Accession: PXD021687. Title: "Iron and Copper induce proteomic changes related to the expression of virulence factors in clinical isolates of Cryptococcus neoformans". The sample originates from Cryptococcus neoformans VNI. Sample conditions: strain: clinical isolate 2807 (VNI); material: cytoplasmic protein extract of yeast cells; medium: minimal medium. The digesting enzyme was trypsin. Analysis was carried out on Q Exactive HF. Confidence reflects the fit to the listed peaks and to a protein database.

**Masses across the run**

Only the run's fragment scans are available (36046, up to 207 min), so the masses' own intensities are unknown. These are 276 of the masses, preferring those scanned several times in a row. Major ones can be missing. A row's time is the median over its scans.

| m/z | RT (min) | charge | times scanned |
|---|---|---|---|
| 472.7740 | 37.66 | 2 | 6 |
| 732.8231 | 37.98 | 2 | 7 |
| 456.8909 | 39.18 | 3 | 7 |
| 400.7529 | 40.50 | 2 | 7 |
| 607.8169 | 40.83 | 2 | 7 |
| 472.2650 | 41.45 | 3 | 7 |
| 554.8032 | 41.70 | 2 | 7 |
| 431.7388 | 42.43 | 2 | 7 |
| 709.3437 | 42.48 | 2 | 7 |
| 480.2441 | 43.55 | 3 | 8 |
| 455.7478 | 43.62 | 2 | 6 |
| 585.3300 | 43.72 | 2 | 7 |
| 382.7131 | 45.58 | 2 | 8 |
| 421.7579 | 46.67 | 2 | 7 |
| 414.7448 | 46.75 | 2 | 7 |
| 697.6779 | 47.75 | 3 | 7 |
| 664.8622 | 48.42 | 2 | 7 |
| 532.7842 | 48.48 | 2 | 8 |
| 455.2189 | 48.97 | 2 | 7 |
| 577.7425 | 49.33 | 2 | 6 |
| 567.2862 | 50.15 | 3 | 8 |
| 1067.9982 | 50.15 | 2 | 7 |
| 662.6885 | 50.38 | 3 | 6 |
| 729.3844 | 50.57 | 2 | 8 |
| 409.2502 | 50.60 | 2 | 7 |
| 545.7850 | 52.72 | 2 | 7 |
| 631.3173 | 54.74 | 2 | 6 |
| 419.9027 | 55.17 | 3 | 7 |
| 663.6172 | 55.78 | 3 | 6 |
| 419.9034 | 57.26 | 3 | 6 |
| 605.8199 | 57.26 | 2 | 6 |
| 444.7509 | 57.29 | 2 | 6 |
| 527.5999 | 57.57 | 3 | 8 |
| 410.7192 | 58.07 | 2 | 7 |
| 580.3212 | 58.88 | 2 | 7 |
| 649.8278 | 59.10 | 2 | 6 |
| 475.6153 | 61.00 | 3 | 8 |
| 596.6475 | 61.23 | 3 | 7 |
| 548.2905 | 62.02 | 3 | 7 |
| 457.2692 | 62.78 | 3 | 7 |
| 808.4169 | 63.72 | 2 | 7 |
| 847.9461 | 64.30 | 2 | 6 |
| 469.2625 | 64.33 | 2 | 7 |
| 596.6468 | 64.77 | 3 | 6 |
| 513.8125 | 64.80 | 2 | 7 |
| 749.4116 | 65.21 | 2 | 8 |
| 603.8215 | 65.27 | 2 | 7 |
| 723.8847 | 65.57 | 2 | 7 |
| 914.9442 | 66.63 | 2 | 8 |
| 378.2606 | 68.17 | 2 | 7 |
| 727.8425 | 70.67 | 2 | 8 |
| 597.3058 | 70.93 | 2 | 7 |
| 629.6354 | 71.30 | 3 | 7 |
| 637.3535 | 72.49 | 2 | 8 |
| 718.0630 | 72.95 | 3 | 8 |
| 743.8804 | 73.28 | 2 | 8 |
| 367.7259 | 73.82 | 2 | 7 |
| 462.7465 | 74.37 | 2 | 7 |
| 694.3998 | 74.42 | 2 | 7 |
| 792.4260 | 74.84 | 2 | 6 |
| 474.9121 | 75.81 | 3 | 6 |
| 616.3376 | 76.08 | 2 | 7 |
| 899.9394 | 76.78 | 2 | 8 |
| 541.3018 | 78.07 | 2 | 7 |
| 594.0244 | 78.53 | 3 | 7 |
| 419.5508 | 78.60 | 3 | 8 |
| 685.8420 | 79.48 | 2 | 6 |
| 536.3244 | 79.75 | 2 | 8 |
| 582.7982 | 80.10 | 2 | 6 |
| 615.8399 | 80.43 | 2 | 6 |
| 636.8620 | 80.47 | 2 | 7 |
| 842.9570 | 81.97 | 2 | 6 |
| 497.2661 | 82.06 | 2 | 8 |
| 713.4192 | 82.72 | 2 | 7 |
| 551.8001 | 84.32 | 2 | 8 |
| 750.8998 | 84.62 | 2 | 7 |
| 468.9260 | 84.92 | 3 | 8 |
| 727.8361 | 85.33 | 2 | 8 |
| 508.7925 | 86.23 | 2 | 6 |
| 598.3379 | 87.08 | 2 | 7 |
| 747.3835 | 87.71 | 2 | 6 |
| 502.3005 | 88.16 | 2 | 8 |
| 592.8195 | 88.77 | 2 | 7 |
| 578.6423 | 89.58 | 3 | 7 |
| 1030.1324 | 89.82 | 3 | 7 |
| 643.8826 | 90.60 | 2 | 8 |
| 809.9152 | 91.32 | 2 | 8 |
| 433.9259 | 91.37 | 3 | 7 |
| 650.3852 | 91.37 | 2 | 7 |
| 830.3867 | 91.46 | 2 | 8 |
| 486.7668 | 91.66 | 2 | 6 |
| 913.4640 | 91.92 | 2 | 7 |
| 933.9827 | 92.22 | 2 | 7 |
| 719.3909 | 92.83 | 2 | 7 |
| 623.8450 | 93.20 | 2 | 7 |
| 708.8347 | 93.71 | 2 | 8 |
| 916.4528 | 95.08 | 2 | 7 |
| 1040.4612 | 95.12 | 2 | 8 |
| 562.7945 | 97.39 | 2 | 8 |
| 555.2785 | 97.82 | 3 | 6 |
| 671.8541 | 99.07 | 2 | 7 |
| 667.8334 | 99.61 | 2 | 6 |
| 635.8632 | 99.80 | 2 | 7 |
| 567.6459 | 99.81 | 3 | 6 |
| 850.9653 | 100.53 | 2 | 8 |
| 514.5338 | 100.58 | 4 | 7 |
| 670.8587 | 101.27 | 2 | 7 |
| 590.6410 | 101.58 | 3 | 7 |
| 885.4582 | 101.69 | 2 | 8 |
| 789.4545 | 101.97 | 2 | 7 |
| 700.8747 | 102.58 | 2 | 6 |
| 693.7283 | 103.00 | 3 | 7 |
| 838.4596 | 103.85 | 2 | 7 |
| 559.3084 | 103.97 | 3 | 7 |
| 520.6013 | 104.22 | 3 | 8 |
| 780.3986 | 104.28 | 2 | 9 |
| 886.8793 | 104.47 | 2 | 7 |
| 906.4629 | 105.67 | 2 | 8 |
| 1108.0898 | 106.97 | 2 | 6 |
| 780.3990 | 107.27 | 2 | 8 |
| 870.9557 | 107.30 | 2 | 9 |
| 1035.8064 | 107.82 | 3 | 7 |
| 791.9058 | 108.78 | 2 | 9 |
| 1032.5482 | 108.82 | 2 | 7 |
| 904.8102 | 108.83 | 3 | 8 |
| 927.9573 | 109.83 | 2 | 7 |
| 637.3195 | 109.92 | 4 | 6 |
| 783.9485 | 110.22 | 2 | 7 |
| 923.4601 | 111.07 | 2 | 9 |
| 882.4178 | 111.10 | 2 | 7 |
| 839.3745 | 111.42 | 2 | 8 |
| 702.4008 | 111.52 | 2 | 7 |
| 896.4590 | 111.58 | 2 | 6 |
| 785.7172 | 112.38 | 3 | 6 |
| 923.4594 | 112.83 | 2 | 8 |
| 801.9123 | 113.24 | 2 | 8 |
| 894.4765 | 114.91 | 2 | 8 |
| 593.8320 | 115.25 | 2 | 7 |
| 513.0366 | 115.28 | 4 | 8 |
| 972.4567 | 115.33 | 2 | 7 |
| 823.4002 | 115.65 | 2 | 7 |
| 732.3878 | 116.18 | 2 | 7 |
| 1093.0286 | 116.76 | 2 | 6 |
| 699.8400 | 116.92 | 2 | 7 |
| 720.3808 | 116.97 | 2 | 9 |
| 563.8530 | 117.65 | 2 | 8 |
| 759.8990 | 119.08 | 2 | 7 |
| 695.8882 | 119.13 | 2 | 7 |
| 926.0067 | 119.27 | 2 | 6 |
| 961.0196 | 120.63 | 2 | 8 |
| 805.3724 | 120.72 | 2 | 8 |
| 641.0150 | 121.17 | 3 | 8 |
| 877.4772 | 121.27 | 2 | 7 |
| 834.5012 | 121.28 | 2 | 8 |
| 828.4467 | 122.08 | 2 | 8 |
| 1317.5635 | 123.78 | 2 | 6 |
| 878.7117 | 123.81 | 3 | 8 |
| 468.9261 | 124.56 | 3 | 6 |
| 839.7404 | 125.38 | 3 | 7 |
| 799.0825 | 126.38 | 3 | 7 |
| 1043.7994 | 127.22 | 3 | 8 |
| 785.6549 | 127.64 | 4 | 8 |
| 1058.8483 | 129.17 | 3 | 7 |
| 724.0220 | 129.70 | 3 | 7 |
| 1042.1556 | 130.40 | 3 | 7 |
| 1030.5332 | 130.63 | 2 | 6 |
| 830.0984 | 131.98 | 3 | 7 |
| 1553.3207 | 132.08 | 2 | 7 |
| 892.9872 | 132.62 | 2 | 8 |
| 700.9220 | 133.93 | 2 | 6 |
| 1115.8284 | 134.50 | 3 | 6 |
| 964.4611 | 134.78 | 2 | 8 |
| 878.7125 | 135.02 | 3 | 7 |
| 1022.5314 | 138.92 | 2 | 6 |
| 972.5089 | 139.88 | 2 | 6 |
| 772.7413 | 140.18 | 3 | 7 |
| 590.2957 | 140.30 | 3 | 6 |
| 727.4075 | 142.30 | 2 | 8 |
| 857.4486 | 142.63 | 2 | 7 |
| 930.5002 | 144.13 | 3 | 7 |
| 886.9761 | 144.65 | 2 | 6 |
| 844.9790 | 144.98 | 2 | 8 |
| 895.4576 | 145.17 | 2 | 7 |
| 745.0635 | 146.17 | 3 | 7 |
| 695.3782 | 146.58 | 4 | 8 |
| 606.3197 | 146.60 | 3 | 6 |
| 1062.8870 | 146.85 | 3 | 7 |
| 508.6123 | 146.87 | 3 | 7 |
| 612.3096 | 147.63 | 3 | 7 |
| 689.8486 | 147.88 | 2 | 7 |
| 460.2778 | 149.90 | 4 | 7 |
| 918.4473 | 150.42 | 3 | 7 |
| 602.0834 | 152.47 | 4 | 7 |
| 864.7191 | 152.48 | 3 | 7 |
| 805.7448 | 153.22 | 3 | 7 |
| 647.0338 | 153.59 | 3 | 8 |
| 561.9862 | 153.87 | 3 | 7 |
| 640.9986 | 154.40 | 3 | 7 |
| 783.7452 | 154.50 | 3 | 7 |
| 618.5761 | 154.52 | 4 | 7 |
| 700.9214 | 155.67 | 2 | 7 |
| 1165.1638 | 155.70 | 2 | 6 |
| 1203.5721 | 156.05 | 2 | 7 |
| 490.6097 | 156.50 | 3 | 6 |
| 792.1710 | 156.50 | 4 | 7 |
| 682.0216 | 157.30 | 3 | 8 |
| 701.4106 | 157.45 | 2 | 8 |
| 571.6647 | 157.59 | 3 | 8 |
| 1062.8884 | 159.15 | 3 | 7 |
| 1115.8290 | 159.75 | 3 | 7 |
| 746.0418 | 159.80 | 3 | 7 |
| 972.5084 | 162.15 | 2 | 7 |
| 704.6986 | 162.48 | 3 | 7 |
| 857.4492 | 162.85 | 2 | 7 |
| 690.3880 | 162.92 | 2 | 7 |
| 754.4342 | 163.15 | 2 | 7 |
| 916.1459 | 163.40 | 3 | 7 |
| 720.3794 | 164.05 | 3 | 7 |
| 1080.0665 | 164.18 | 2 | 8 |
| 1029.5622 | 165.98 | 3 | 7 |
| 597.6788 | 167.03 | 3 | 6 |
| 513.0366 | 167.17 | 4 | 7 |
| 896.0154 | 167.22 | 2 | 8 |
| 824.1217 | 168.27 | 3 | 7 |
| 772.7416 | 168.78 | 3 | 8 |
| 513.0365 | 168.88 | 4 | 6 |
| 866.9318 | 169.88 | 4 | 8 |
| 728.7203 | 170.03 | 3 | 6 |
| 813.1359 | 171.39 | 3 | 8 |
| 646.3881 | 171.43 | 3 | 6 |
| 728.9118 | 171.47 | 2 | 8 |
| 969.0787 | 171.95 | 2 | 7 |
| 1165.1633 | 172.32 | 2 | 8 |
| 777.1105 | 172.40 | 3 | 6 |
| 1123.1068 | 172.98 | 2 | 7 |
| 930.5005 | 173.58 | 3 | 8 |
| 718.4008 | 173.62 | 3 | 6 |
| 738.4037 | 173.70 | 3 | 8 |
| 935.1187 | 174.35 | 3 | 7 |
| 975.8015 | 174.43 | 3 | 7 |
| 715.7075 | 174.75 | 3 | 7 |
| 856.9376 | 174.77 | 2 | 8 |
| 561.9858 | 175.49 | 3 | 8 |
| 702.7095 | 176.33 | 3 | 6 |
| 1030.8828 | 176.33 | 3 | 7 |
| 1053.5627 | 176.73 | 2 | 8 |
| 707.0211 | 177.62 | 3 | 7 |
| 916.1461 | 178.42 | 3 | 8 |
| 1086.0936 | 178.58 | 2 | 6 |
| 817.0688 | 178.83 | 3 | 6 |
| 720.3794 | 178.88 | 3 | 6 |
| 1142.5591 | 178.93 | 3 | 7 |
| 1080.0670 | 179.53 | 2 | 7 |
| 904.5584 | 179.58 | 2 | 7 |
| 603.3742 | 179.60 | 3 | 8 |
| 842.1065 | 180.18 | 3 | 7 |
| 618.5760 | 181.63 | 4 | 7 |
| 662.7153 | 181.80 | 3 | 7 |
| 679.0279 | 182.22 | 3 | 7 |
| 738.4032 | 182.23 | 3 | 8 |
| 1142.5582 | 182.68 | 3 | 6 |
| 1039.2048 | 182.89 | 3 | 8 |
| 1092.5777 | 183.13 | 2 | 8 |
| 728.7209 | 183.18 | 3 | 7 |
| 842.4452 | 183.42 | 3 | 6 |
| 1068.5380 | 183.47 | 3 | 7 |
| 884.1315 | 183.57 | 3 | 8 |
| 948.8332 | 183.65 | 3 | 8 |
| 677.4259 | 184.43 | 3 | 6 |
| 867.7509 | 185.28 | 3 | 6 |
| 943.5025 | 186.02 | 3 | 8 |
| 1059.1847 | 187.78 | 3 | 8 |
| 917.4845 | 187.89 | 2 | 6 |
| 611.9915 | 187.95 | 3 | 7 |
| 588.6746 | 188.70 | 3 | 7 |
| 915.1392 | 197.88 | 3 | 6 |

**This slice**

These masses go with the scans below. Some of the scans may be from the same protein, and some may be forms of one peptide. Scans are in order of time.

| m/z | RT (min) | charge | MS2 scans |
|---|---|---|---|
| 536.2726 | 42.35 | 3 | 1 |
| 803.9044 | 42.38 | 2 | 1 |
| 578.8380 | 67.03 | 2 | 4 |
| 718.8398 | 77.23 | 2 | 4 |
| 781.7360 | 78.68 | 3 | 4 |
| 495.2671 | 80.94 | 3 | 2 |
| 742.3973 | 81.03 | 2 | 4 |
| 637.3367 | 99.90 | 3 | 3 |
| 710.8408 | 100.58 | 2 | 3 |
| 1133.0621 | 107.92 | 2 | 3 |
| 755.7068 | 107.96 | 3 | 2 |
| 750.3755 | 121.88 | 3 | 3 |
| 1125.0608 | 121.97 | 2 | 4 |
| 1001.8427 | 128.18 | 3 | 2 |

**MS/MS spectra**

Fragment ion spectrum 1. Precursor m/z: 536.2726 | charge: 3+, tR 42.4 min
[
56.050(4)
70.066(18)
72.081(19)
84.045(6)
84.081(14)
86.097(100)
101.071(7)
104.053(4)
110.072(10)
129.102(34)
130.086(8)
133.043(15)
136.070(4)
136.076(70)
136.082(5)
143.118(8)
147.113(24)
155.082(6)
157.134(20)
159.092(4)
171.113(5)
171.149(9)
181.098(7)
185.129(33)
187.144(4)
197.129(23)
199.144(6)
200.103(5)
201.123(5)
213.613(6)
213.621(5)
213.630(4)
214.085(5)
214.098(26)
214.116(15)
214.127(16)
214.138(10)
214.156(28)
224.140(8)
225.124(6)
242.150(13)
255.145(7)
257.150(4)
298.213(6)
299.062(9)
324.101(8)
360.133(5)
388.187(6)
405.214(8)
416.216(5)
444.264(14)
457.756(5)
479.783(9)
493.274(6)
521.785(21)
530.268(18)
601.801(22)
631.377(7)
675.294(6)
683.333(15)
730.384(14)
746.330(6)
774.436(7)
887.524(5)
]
Putative peptide: QLYC[+57.0215]GAAIGTRPGDK, probability 99%
Peak labels: y_1 (147.113), y_4 (416.216), y_7 (730.384), y_9++ (457.756), y_10++ (493.274), y_11++ (521.785), y_12++ (601.801), y_13++ (683.333), b_2 (242.150), b_3 (405.214), y_1-H2O (129.102), y_1-NH3 (130.086), b_2-H2O (224.140), b_2-NH3 (225.124), b_3-NH3 (388.187), b_6-H2O (675.294), b_7-H2O (746.330), a_1 (101.071), a_2 (214.156), precursor-H2O+++ (530.268), int IG-CO (143.118), int PG (155.082), int AI-CO (157.134), int IG (171.113), int AI (185.129), int GAA (200.103), int YC[+57.0215] (324.101), int C[+57.0215]GAA (360.133), imm(P) (70.066), imm(Q-NH3) (84.045), imm(K-NH3) (84.081), imm(L/I) (86.097), imm(C(cam)) (133.043), imm(Y) (136.076)

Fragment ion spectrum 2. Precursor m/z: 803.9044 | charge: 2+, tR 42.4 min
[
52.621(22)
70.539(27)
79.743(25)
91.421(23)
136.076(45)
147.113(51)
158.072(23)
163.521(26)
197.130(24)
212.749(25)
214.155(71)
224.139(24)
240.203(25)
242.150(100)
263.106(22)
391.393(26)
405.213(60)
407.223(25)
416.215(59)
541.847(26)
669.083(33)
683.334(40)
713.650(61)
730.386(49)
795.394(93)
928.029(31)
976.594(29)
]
The same neutral mass as scan 1, in a different charge state and at about the same time. Shared peaks include that scan's b_2, b_3, y_1, y_4, y_7 and y_13++.
Putative peptide: QLYC[+57.0215]GAAIGTRPGDK, probability 90%
Peak labels: y_1 (147.113), y_4 (416.215), y_7 (730.386), y_13++ (683.334), b_2 (242.150), b_3 (405.213), b_2-H2O (224.139), a_2 (214.155), precursor-NH3++ (795.394), imm(Y) (136.076)

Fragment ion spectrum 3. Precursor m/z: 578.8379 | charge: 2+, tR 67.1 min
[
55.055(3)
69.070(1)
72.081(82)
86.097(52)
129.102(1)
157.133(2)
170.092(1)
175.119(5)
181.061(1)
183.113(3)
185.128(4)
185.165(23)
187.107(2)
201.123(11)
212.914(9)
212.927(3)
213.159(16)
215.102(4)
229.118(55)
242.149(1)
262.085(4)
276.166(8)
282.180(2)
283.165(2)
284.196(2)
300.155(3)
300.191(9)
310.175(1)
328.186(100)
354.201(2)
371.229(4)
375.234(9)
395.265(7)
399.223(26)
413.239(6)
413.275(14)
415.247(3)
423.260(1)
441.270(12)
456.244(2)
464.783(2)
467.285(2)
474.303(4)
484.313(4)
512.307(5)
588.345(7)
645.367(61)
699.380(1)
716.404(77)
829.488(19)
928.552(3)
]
Putative peptide: IDVIAGNVVTR, probability 99%
Peak labels: y_1 (175.119), y_2 (276.166), y_3 (375.234), y_4 (474.303), y_5 (588.345), y_6 (645.367), y_7 (716.404), y_8 (829.488), y_8++ (415.247), y_9 (928.552), y_9++ (464.783), b_2 (229.118), b_3 (328.186), b_4 (441.270), b_5 (512.307), y_7-NH3 (699.380), b_3-H2O (310.175), b_4-H2O (423.260), a_2 (201.123), a_3 (300.191), a_4 (413.275), a_5 (484.313), int IA-CO (157.133), int IA (185.128), int VI-CO (185.165), int DV-CO (187.107), int VI (213.159), int DV (215.102), int IAG (242.149), int VIA (284.196), int DVIA (399.223), imm(V) (72.081), imm(L/I) (86.097)

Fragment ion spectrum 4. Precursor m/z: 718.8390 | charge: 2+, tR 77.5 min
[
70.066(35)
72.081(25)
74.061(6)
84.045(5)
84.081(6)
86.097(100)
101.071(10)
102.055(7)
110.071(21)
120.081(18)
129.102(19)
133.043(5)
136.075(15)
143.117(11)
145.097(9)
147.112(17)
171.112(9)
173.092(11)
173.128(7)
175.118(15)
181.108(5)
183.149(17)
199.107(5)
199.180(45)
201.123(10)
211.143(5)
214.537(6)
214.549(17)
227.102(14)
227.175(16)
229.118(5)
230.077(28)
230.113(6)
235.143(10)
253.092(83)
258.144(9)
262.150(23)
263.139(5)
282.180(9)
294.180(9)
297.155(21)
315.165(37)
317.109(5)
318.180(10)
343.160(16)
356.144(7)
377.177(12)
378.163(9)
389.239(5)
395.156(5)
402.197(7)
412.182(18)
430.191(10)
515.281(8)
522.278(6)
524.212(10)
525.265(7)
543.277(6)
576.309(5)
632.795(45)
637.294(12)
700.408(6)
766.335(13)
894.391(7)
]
Putative peptide: GDGLSLQELM[+15.9949]DSR, probability 99%
Peak labels: y_1 (175.118), y_2 (262.150), y_3 (377.177), y_4 (524.212), y_5 (637.294), y_6 (766.335), y_7 (894.391), b_3 (230.077), b_4 (343.160), b_5 (430.191), b_6 (543.277), b_5-H2O (412.182), b_6-H2O (525.265), a_4 (315.165), a_5 (402.197), a_6 (515.281), int GLS (258.144), imm(E-H2O) (84.045), imm(L/I) (86.097), imm(Q) (101.071), imm(E) (102.055)

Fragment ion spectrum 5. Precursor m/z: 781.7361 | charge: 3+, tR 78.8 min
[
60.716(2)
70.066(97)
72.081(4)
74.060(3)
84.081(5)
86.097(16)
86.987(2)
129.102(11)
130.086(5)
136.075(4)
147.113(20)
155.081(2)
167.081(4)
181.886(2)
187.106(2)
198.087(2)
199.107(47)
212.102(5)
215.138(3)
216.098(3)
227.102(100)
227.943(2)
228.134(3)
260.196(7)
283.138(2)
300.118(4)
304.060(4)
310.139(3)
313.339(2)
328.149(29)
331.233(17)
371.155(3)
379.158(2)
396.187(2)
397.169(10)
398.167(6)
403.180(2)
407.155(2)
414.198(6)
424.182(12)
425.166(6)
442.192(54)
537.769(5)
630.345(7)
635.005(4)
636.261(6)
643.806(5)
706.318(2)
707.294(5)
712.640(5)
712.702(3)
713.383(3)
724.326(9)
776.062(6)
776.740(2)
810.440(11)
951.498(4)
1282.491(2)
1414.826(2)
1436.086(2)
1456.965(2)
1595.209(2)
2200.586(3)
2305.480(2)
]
Putative peptide: PETNPNAPPRPDSLLNPSDALK, probability 99%
Peak labels: y_1 (147.113), y_1++ (74.060), y_2 (260.196), y_3 (331.233), y_6 (630.345), y_13++ (713.383), y_15++ (810.440), y_18++ (951.498), b_2 (227.102), b_3 (328.149), b_4 (442.192), b_7 (724.326), b_10++ (537.769), b_12++ (643.806), y_1-H2O (129.102), y_1-NH3 (130.086), b_3-H2O (310.139), b_4-H2O (424.182), b_4-NH3 (425.166), b_6-NH3 (636.261), b_7-H2O (706.318), b_7-NH3 (707.294), a_2 (199.107), a_4 (414.198), precursor-NH3+++ (776.062), int TN-H2O (198.087), int NP (212.102), int TN (216.098), int LN (228.134), int PNA (283.138), int PDS (300.118), int PSDA (371.155), imm(P) (70.066), imm(K-NH3) (84.081), imm(L/I) (86.097)

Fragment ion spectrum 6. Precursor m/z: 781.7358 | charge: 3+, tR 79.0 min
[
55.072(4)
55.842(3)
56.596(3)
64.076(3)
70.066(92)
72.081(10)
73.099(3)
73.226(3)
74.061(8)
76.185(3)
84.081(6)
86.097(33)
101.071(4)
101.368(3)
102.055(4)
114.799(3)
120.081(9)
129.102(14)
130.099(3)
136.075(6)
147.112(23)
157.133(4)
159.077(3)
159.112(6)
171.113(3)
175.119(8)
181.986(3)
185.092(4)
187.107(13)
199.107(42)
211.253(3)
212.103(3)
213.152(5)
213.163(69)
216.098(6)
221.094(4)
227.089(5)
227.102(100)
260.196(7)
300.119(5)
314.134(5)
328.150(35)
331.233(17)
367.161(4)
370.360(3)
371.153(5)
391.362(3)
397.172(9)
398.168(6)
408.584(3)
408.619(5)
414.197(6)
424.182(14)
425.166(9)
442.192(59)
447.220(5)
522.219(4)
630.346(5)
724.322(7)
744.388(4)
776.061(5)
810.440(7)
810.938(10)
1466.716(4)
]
The same precursor as scan 5 and at about the same time. Shared peaks include scan 5's b_4, b_7, y_1, y_1++, y_2, y_3, y_6 and y_15++.
Putative peptide: PETNPNAPPRPDSLLNPSDALK, probability 90%
Peak labels: y_1 (147.112), y_1++ (74.061), y_2 (260.196), y_3 (331.233), y_6 (630.346), y_7 (744.388), y_15++ (810.440), b_2 (227.102), b_3 (328.150), b_4 (442.192), b_7 (724.322), y_1-H2O (129.102), b_4-H2O (424.182), b_4-NH3 (425.166), b_5-NH3 (522.219), a_2 (199.107), a_4 (414.197), precursor-NH3+++ (776.061), int PS (185.092), int NP (212.103), int TN (216.098), int PDS (300.119), int PSDA (371.153), imm(P) (70.066), imm(K-NH3) (84.081), imm(L/I) (86.097), imm(E) (102.055), y_15++ M+1 (810.938)

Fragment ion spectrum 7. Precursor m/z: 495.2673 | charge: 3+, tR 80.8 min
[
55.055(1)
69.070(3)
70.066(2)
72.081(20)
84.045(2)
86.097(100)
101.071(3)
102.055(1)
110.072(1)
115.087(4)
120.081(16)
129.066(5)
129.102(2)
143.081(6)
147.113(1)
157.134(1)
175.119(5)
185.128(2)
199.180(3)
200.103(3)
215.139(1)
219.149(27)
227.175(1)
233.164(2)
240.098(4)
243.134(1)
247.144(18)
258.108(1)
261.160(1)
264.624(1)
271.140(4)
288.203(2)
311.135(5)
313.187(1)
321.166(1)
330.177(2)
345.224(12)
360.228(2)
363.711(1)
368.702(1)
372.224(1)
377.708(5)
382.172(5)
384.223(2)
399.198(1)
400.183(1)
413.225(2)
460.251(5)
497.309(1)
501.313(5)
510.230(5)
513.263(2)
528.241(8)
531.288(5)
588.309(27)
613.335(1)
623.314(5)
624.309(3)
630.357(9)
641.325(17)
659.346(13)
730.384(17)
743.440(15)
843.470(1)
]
Putative peptide: EQAAQLIAAGADGLR, probability 99%
Peak labels: y_1 (175.119), y_2 (288.203), y_3 (345.224), y_4 (460.251), y_5 (531.288), y_6 (588.309), y_7 (659.346), y_7++ (330.177), y_8 (730.384), y_9 (843.470), b_2 (258.108), b_4 (400.183), b_5 (528.241), b_6 (641.325), b_2-H2O (240.098), b_3-H2O (311.135), b_4-H2O (382.172), b_5-H2O (510.230), b_6-H2O (623.314), a_1 (102.055), int AA-CO (115.087), int AG (129.066), int AA (143.081), int IA-CO (157.134), int IA (185.128), int LI-CO (199.180), int QA (200.103), int LI (227.175), int QAA (271.140), int AQL (313.187), int AAQL (384.223), int QAAQ (399.198), imm(E-H2O) (84.045), imm(L/I) (86.097), imm(Q) (101.071)

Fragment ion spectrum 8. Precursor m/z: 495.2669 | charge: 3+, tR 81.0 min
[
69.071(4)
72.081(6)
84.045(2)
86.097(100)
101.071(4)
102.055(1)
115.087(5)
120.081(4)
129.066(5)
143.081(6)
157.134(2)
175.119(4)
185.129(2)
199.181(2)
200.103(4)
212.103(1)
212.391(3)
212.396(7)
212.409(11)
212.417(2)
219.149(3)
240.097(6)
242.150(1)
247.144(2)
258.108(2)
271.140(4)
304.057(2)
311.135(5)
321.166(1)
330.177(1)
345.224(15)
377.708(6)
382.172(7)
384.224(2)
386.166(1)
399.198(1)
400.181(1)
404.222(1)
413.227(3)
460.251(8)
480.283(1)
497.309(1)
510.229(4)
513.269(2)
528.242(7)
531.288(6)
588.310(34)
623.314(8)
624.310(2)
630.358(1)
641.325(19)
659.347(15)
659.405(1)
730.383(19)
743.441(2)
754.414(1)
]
Same precursor as scan 7 and at about the same time. Shared peaks include that scan's y_1, y_3, y_4, y_5, y_6, y_7, y_7++ and y_8.
Putative peptide: EQAAQLIAAGADGLR, probability 99%
Peak labels: y_1 (175.119), y_3 (345.224), y_4 (460.251), y_5 (531.288), y_6 (588.310), y_7 (659.347), y_7++ (330.177), y_8 (730.383), b_2 (258.108), b_4 (400.181), b_5 (528.242), b_6 (641.325), b_7 (754.414), b_2-H2O (240.097), b_3-H2O (311.135), b_4-H2O (382.172), b_5-H2O (510.229), b_6-H2O (623.314), a_1 (102.055), int AA-CO (115.087), int AG (129.066), int AA (143.081), int IA-CO (157.134), int IA (185.129), int QA (200.103), int QL (242.150), int QAA (271.140), int AAQL (384.224), int QAAQ (399.198), imm(E-H2O) (84.045), imm(L/I) (86.097), imm(Q) (101.071)

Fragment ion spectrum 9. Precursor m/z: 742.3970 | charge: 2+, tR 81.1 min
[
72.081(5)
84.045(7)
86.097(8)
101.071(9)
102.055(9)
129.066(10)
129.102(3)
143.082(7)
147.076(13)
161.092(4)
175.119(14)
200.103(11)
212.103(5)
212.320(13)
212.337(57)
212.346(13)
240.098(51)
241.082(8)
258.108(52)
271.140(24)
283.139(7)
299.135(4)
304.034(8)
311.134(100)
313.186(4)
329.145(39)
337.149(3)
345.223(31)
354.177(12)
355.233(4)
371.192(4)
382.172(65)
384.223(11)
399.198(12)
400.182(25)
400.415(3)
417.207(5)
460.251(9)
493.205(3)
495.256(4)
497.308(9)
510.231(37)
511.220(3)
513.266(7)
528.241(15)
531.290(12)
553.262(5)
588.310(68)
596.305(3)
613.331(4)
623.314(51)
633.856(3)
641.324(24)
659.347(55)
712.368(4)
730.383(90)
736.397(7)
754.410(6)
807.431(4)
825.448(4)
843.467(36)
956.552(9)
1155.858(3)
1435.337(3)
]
Same neutral mass as scan 8, in a different charge state and at about the same time. Recurring here: that scan's b_7, y_1, y_3, y_4, y_5, y_6, y_7 and y_8.
Putative peptide: EQAAQLIAAGADGLR, probability 99%
Peak labels: y_1 (175.119), y_3 (345.223), y_4 (460.251), y_5 (531.290), y_6 (588.310), y_7 (659.347), y_8 (730.383), y_9 (843.467), y_10 (956.552), b_2 (258.108), b_3 (329.145), b_4 (400.182), b_5 (528.241), b_6 (641.324), b_7 (754.410), b_8 (825.448), y_8-H2O (712.368), b_2-H2O (240.098), b_2-NH3 (241.082), b_3-H2O (311.134), b_4-H2O (382.172), b_5-H2O (510.231), b_5-NH3 (511.220), b_6-H2O (623.314), b_7-H2O (736.397), b_8-H2O (807.431), a_1 (102.055), a_6 (613.331), int AG (129.066), int AA (143.082), int QA (200.103), int QAA (271.140), int AQL (313.186), int QLI (355.233), int AAQL (384.223), int QAAQ (399.198), imm(E-H2O) (84.045), imm(L/I) (86.097), imm(Q) (101.071)

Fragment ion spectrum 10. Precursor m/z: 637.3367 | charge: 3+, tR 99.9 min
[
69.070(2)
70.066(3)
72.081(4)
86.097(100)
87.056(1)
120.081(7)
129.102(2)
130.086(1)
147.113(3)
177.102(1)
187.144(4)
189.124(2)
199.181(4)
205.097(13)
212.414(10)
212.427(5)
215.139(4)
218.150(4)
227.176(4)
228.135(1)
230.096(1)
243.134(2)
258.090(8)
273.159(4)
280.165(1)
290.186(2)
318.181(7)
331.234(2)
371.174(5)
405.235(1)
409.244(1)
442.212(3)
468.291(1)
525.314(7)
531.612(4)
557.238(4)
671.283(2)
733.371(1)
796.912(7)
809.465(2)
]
Putative peptide: FGIPC[+57.0215]IADGGIGNIGHIAK, probability 90%
Peak labels: y_1 (147.113), y_2 (218.150), y_3 (331.234), y_4 (468.291), y_5 (525.314), y_8 (809.465), y_8++ (405.235), y_16++ (796.912), y_16+++ (531.612), b_2 (205.097), b_3 (318.181), y_1-H2O (129.102), y_1-NH3 (130.086), a_2 (177.102), a_3 (290.186), int NI (228.135), int PC[+57.0215]-CO (230.096), int PC[+57.0215] (258.090), int IPC[+57.0215] (371.174), int PC[+57.0215]IA (442.212), int PC[+57.0215]IAD (557.238), imm(P) (70.066), imm(L/I) (86.097), imm(N) (87.056), imm(F) (120.081)

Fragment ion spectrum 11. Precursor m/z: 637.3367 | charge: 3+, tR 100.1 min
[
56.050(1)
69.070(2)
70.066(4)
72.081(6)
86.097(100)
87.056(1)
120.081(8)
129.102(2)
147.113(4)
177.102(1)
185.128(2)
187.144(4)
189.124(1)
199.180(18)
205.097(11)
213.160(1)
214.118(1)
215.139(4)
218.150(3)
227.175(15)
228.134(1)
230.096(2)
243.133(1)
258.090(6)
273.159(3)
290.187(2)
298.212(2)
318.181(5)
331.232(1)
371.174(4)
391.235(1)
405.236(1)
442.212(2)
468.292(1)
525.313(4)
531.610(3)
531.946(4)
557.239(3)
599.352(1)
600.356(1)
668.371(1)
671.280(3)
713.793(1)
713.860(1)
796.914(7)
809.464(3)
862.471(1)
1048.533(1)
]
The same precursor as scan 10 and at about the same time. Recurring here: scan 10's y_2, y_3, y_4, y_5, y_8, y_8++, y_16++ and y_16+++.
Putative peptide: FGIPC[+57.0215]IADGGIGNIGHIAK, probability 99%
Peak labels: y_1 (147.113), y_2 (218.150), y_3 (331.232), y_4 (468.292), y_5 (525.313), y_8 (809.464), y_8++ (405.236), y_14++ (668.371), y_16++ (796.914), y_16+++ (531.610), b_2 (205.097), b_3 (318.181), y_1-H2O (129.102), a_2 (177.102), a_3 (290.187), int IA (185.128), int NI (228.134), int PC[+57.0215]-CO (230.096), int PC[+57.0215] (258.090), int IPC[+57.0215] (371.174), int PC[+57.0215]IA (442.212), int PC[+57.0215]IAD (557.239), imm(P) (70.066), imm(L/I) (86.097), imm(N) (87.056), imm(F) (120.081), y_16+++ M+1 (531.946)

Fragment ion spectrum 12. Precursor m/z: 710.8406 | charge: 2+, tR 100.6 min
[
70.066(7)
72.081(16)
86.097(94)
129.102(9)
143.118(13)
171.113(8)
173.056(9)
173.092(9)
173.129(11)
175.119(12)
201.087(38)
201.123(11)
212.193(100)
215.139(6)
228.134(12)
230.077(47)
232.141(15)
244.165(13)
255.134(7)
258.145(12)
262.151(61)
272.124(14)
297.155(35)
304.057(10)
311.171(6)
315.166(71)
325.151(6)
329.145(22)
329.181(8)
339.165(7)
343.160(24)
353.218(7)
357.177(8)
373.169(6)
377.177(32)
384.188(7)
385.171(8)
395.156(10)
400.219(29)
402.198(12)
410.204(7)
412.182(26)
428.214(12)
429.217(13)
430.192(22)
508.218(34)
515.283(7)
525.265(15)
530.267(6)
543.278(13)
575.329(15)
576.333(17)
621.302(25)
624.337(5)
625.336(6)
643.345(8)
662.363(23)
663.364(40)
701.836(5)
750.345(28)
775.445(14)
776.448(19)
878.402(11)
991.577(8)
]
Against scan 4, the neutral mass is about 16.00 Da lighter. The peaks in common include that scan's b_3, b_4, b_5, b_6, y_1, y_2 and y_3. Moved by the same mass: that scan's y_4 to 508.218, y_5 to 621.302, y_6 to 750.345, y_7 to 878.402.
Putative peptide: GDGLSLQELMDSR, probability 99%
Peak labels: y_1 (175.119), y_2 (262.151), y_3 (377.177), y_4 (508.218), y_5 (621.302), y_6 (750.345), y_7 (878.402), b_2 (173.056), b_3 (230.077), b_4 (343.160), b_5 (430.192), b_6 (543.278), b_4-H2O (325.151), b_5-H2O (412.182), b_6-H2O (525.265), a_4 (315.166), a_5 (402.198), a_6 (515.283), precursor-H2O++ (701.836), int GLS (258.145), int SLQ-H2O (311.171), int SLQ (329.181), int DGLS (373.169), imm(L/I) (86.097)

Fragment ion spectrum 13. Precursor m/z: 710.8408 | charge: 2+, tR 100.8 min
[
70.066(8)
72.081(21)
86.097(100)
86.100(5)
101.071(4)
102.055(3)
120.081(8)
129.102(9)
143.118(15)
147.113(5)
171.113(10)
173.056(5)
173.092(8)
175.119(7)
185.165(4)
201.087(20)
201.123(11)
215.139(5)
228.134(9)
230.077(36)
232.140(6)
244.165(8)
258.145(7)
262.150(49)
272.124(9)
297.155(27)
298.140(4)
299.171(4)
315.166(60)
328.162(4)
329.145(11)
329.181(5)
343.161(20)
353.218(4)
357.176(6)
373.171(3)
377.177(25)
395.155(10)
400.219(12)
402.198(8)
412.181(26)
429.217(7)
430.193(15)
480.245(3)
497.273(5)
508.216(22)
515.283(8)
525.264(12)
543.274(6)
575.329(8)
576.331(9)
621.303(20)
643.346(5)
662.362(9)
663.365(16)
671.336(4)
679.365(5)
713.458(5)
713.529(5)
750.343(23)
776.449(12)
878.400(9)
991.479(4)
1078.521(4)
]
Same precursor as scan 12 and at about the same time. Shared peaks include scan 12's b_6, y_1, y_2, y_3, y_4, y_5, y_6 and y_7.
Putative peptide: GDGLSLQELMDSR, probability 99%
Peak labels: y_1 (175.119), y_2 (262.150), y_3 (377.177), y_4 (508.216), y_5 (621.303), y_6 (750.343), y_7 (878.400), y_8 (991.479), y_9 (1078.521), b_2 (173.056), b_3 (230.077), b_4 (343.161), b_5 (430.193), b_6 (543.274), b_7 (671.336), b_5-H2O (412.181), b_6-H2O (525.264), a_4 (315.166), a_5 (402.198), a_6 (515.283), int GL-CO (143.118), int GL (171.113), int LS (201.123), int GLS (258.145), int SLQ (329.181), int DGLS (373.171), imm(L/I) (86.097), imm(Q) (101.071), imm(E) (102.055)

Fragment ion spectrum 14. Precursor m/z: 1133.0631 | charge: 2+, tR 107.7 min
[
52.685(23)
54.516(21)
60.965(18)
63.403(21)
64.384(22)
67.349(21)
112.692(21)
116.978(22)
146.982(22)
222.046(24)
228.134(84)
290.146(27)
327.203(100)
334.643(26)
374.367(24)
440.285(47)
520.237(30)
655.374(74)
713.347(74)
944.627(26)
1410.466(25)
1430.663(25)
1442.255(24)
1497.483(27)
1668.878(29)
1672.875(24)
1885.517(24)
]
Putative peptide: NIVLNTPFLSSPM[+15.9949]DTVTEDR, probability 90%
Peak labels: y_2 (290.146), y_4 (520.237), b_2 (228.134), b_3 (327.203), b_4 (440.285), b_6 (655.374)

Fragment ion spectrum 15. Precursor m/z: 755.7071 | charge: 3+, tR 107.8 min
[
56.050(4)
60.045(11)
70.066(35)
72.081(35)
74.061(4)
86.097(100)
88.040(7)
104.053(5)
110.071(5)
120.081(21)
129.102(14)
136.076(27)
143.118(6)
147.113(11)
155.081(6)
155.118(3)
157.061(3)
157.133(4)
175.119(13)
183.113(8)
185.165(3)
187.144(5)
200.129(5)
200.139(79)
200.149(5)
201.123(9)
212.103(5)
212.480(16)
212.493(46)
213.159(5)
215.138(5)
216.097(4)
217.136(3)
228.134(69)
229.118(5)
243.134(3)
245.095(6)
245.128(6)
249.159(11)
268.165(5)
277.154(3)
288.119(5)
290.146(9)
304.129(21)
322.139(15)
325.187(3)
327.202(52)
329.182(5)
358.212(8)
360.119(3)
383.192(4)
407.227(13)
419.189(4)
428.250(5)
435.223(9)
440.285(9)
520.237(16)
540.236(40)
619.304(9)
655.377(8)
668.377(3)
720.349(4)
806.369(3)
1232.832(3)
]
Same neutral mass as scan 14, at another charge and at about the same time. The peaks in common include that scan's b_2, b_3, b_4, b_6, y_2 and y_4.
Putative peptide: NIVLNTPFLSSPM[+15.9949]DTVTEDR, probability 99%
Peak labels: y_1 (175.119), y_2 (290.146), y_3 (419.189), y_4 (520.237), y_5 (619.304), y_6 (720.349), y_9++ (540.236), b_2 (228.134), b_3 (327.202), b_4 (440.285), b_6 (655.377), a_2 (200.139), int LS-H2O (183.113), int IV-CO (185.165), int LS (201.123), int IV (213.159), int NT (216.097), int PM[+15.9949] (245.095), int PF (245.128), int LNT (329.182), int PFL (358.212), int PM[+15.9949]D (360.119), int VLNT (428.250), int FLSS (435.223), imm(S) (60.045), imm(P) (70.066), imm(V) (72.081), imm(T) (74.061), imm(L/I) (86.097), imm(D) (88.040), imm(M) (104.053), imm(F) (120.081)

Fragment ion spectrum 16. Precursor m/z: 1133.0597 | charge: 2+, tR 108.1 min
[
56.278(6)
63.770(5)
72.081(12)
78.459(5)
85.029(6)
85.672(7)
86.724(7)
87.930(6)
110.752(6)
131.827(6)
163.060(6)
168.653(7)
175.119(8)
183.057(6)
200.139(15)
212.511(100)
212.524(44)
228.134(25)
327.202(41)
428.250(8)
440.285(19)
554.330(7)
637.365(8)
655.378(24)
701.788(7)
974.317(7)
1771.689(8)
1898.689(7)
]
The same neutral mass as scan 15, in a different charge state and at about the same time. Recurring here: that scan's b_2, b_3, b_4, b_6 and y_1.
Putative peptide: NIVLNTPFLSSPM[+15.9949]DTVTEDR, probability 90%
Peak labels: y_1 (175.119), b_2 (228.134), b_3 (327.202), b_4 (440.285), b_5 (554.330), b_6 (655.378), b_6-H2O (637.365), a_2 (200.139), int VLNT (428.250), imm(V) (72.081)

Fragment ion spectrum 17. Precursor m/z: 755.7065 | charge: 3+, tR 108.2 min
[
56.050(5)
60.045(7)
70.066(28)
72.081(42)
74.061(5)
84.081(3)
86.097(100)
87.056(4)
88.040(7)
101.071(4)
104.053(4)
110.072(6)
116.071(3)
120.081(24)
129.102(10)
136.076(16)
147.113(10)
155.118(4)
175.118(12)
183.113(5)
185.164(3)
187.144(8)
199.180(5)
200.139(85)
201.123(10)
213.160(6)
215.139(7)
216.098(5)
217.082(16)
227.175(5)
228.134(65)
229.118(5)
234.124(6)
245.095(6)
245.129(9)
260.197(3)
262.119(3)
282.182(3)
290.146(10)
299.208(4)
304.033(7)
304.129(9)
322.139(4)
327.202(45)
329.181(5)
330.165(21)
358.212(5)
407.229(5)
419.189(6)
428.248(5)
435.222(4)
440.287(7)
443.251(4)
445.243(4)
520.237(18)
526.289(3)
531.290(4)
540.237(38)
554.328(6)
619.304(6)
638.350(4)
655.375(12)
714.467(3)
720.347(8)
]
Same precursor as scan 15 and at about the same time. The peaks in common include scan 15's b_6, y_1, y_2, y_3, y_4, y_5, y_6 and y_9++.
Putative peptide: NIVLNTPFLSSPM[+15.9949]DTVTEDR, probability 99%
Peak labels: y_1 (175.118), y_2 (290.146), y_3 (419.189), y_4 (520.237), y_5 (619.304), y_6 (720.347), y_9++ (540.237), b_2 (228.134), b_3 (327.202), b_4 (440.287), b_5 (554.328), b_6 (655.375), b_6-NH3 (638.350), a_1 (87.056), a_2 (200.139), a_3 (299.208), int LS-H2O (183.113), int IV-CO (185.164), int LS (201.123), int IV (213.160), int NT (216.098), int DT (217.082), int PM[+15.9949] (245.095), int PF (245.129), int LNT (329.181), int VTE (330.165), int PFL (358.212), int VLNT (428.248), int FLSS (435.222), int PFLS (445.243), imm(S) (60.045), imm(P) (70.066), imm(V) (72.081), imm(T) (74.061), imm(L/I) (86.097), imm(D) (88.040), imm(M) (104.053), imm(F) (120.081)

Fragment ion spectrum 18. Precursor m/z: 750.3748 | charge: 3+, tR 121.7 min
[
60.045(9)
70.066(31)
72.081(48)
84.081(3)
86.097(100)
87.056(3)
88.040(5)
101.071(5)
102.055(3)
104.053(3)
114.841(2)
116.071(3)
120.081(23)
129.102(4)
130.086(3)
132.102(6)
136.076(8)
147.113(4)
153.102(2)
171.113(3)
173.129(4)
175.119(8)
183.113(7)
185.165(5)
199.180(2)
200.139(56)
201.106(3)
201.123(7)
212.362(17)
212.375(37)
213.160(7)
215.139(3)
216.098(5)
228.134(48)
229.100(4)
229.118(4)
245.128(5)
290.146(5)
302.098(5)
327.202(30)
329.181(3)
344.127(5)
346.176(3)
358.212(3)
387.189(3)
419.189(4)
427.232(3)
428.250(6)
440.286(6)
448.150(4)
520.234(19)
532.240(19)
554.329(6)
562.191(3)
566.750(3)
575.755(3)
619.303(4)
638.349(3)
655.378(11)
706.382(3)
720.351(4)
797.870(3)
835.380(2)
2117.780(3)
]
Compared with scan 17, the neutral mass is about 16.00 Da lighter. Recurring here: that scan's b_5, b_6, y_1, y_2, y_3, y_4, y_5 and y_6. Moved by the same mass, divided by the ion's charge: scan 17's y_9++ to 532.240.
Putative peptide: NIVLNTPFLSSPMDTVTEDR, probability 99%
Peak labels: y_1 (175.119), y_2 (290.146), y_3 (419.189), y_4 (520.234), y_5 (619.303), y_6 (720.351), y_7 (835.380), y_9++ (532.240), y_10++ (575.755), y_14++ (797.870), b_2 (228.134), b_3 (327.202), b_4 (440.286), b_5 (554.329), b_6 (655.378), y_10-H2O++ (566.750), b_6-NH3 (638.349), a_1 (87.056), a_2 (200.139), int LS-CO (173.129), int LS-H2O (183.113), int IV-CO (185.165), int PM-CO (201.106), int LS (201.123), int IV (213.160), int NT (216.098), int PM (229.100), int PF (245.128), int LNT (329.181), int PMD (344.127), int TPF (346.176), int PFL (358.212), int VLNT (428.250), imm(S) (60.045), imm(P) (70.066), imm(V) (72.081), imm(L/I) (86.097), imm(D) (88.040), imm(E) (102.055), imm(M) (104.053), imm(F) (120.081)

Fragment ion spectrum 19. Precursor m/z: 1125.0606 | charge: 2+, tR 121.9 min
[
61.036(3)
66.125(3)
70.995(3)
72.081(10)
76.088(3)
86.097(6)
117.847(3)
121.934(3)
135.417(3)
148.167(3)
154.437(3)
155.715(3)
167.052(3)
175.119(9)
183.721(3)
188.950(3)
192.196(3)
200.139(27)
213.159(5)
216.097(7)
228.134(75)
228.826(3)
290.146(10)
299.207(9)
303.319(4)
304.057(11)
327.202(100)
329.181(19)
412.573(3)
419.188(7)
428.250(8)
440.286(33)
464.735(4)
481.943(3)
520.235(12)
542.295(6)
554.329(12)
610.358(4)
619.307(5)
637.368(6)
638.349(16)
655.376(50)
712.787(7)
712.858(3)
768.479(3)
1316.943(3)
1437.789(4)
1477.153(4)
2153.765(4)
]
Same neutral mass as scan 18, in a different charge state and at about the same time. Shared peaks include that scan's b_4, b_5, b_6, y_1, y_2, y_3, y_4 and y_5.
Putative peptide: NIVLNTPFLSSPMDTVTEDR, probability 99%
Peak labels: y_1 (175.119), y_2 (290.146), y_3 (419.188), y_4 (520.235), y_5 (619.307), b_2 (228.134), b_3 (327.202), b_4 (440.286), b_5 (554.329), b_6 (655.376), b_6-H2O (637.368), b_6-NH3 (638.349), a_2 (200.139), a_3 (299.207), int IV (213.159), int NT (216.097), int LNT (329.181), int VLNT (428.250), imm(V) (72.081), imm(L/I) (86.097)

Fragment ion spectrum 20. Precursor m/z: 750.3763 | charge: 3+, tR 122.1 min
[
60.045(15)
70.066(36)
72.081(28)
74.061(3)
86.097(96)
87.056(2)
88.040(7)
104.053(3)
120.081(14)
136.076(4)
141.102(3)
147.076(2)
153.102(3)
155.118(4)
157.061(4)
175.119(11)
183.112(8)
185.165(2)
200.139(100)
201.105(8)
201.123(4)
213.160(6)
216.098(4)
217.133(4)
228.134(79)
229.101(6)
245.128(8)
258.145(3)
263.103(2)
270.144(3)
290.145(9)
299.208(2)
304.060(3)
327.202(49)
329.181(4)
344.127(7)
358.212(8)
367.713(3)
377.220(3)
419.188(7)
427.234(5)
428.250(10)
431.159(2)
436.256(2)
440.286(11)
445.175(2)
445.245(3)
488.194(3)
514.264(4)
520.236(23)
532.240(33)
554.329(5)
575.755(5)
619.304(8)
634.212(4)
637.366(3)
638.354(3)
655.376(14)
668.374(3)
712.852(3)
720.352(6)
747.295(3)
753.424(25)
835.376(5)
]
The same neutral mass as scan 19, at another charge and at about the same time. Recurring here: that scan's b_4, b_5, b_6, y_1, y_2, y_3, y_4 and y_5.
Putative peptide: NIVLNTPFLSSPMDTVTEDR, probability 99%
Peak labels: y_1 (175.119), y_2 (290.145), y_3 (419.188), y_4 (520.236), y_5 (619.304), y_6 (720.352), y_7 (835.376), y_9++ (532.240), y_10++ (575.755), b_2 (228.134), b_3 (327.202), b_4 (440.286), b_5 (554.329), b_6 (655.376), b_6-H2O (637.366), b_6-NH3 (638.354), a_1 (87.056), a_2 (200.139), a_3 (299.208), int LS-H2O (183.112), int IV-CO (185.165), int PM-CO (201.105), int LS (201.123), int IV (213.160), int NT (216.098), int PF-CO (217.133), int PM (229.101), int PF (245.128), int LNT (329.181), int PMD (344.127), int PFL (358.212), int VLNT (428.250), int SPMD (431.159), int PMDT (445.175), int PFLS (445.245), imm(S) (60.045), imm(P) (70.066), imm(V) (72.081), imm(T) (74.061), imm(L/I) (86.097), imm(D) (88.040), imm(M) (104.053), imm(F) (120.081)

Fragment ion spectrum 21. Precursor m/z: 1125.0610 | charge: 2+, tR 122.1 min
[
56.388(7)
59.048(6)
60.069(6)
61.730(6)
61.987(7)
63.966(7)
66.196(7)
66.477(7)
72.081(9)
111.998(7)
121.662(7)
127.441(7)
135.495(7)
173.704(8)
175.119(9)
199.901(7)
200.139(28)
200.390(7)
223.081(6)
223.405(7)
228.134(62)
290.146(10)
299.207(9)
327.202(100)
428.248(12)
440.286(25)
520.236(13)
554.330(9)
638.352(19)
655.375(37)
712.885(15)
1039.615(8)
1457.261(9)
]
Same neutral mass as scan 20, at another charge and at about the same time. The peaks in common include scan 20's b_2, b_3, b_4, b_5, b_6, y_1, y_2 and y_4.
Putative peptide: NIVLNTPFLSSPMDTVTEDR, probability 90%
Peak labels: y_1 (175.119), y_2 (290.146), y_4 (520.236), b_2 (228.134), b_3 (327.202), b_4 (440.286), b_5 (554.330), b_6 (655.375), b_6-NH3 (638.352), a_2 (200.139), a_3 (299.207), int VLNT (428.248), imm(V) (72.081)

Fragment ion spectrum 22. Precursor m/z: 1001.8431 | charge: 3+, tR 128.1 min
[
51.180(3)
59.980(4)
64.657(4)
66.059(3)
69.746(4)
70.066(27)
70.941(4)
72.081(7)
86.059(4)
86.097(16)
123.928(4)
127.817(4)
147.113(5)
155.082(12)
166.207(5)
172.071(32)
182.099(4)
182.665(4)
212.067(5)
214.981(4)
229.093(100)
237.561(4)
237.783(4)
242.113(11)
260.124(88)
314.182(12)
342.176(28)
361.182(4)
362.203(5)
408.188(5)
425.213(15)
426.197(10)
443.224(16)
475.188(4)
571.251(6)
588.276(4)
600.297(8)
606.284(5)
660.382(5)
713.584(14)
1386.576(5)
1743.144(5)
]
Putative peptide: NGGLTYNDFLVLPGHINFPASDVSLQSK, probability 90%
Peak labels: y_1 (147.113), y_3 (362.203), b_2 (172.071), b_3 (229.093), b_4 (342.176), b_5 (443.224), b_6 (606.284), b_3-NH3 (212.067), b_5-H2O (425.213), b_5-NH3 (426.197), b_6-H2O (588.276), a_4 (314.182), int PG (155.082), imm(P) (70.066), imm(V) (72.081), imm(L/I) (86.097)

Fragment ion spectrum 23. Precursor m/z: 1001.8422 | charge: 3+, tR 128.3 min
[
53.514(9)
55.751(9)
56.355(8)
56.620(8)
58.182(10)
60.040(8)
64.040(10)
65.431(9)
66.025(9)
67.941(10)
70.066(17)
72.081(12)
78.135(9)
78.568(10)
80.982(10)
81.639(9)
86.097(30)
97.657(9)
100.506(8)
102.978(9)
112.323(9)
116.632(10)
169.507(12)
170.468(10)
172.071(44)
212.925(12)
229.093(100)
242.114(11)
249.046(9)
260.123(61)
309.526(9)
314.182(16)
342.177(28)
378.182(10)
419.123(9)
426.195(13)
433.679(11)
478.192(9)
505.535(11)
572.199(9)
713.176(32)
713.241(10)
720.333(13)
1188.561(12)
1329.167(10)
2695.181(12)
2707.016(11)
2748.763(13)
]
Same precursor as scan 22 and at about the same time. Recurring here: scan 22's b_2, b_3 and b_4.
Putative peptide: NGGLTYNDFLVLPGHINFPASDVSLQSK, probability 60%; alternatively anything else, probability 40%
Peak labels: b_2 (172.071), b_3 (229.093), b_4 (342.177), b_7 (720.333), b_5-NH3 (426.195), a_4 (314.182), imm(P) (70.066), imm(V) (72.081), imm(L/I) (86.097)

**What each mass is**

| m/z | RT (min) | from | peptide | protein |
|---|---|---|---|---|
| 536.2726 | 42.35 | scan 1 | QLYC[+57.0215]GAAIGTRPGDK | Inosine-5'-monophosphate dehydrogenase (J9VET5) |
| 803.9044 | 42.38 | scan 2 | QLYC[+57.0215]GAAIGTRPGDK | Inosine-5'-monophosphate dehydrogenase (J9VET5) |
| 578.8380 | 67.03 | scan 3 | IDVIAGNVVTR | Inosine-5'-monophosphate dehydrogenase (J9VET5) |
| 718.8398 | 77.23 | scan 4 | GDGLSLQELM[+15.9949]DSR | Inosine-5'-monophosphate dehydrogenase (J9VET5) |
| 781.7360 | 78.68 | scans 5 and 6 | PETNPNAPPRPDSLLNPSDALK | Inosine-5'-monophosphate dehydrogenase (J9VET5) |
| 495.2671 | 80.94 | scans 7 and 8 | EQAAQLIAAGADGLR | Inosine-5'-monophosphate dehydrogenase (J9VET5) |
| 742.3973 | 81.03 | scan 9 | EQAAQLIAAGADGLR | Inosine-5'-monophosphate dehydrogenase (J9VET5) |
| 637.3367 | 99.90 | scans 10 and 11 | FGIPC[+57.0215]IADGGIGNIGHIAK | Inosine-5'-monophosphate dehydrogenase (J9VET5) |
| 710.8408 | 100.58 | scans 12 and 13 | GDGLSLQELMDSR | Inosine-5'-monophosphate dehydrogenase (J9VET5) |
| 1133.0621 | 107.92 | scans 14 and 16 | NIVLNTPFLSSPM[+15.9949]DTVTEDR | Inosine-5'-monophosphate dehydrogenase (J9VET5) |
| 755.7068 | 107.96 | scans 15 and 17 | NIVLNTPFLSSPM[+15.9949]DTVTEDR | Inosine-5'-monophosphate dehydrogenase (J9VET5) |
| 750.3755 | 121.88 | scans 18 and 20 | NIVLNTPFLSSPMDTVTEDR | Inosine-5'-monophosphate dehydrogenase (J9VET5) |
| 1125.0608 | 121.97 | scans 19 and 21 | NIVLNTPFLSSPMDTVTEDR | Inosine-5'-monophosphate dehydrogenase (J9VET5) |
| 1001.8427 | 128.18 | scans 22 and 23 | NGGLTYNDFLVLPGHINFPASDVSLQSK | Inosine-5'-monophosphate dehydrogenase (J9VET5) |

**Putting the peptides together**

- Scans 1, 2, 3, 4, 5, 6, 7, 8, 9, 10, 11, 12, 13, 14, 15, 16, 17, 18, 19, 20, 21 and 22: 8 peptides of Inosine-5'-monophosphate dehydrogenase (CNAG_00441, J9VET5). These scans cover residues 2-23, 31-43, 45-72, 76-95, 257-271, 311-336 and 371-389 of its 544 residues. Scan 23 may belong here too.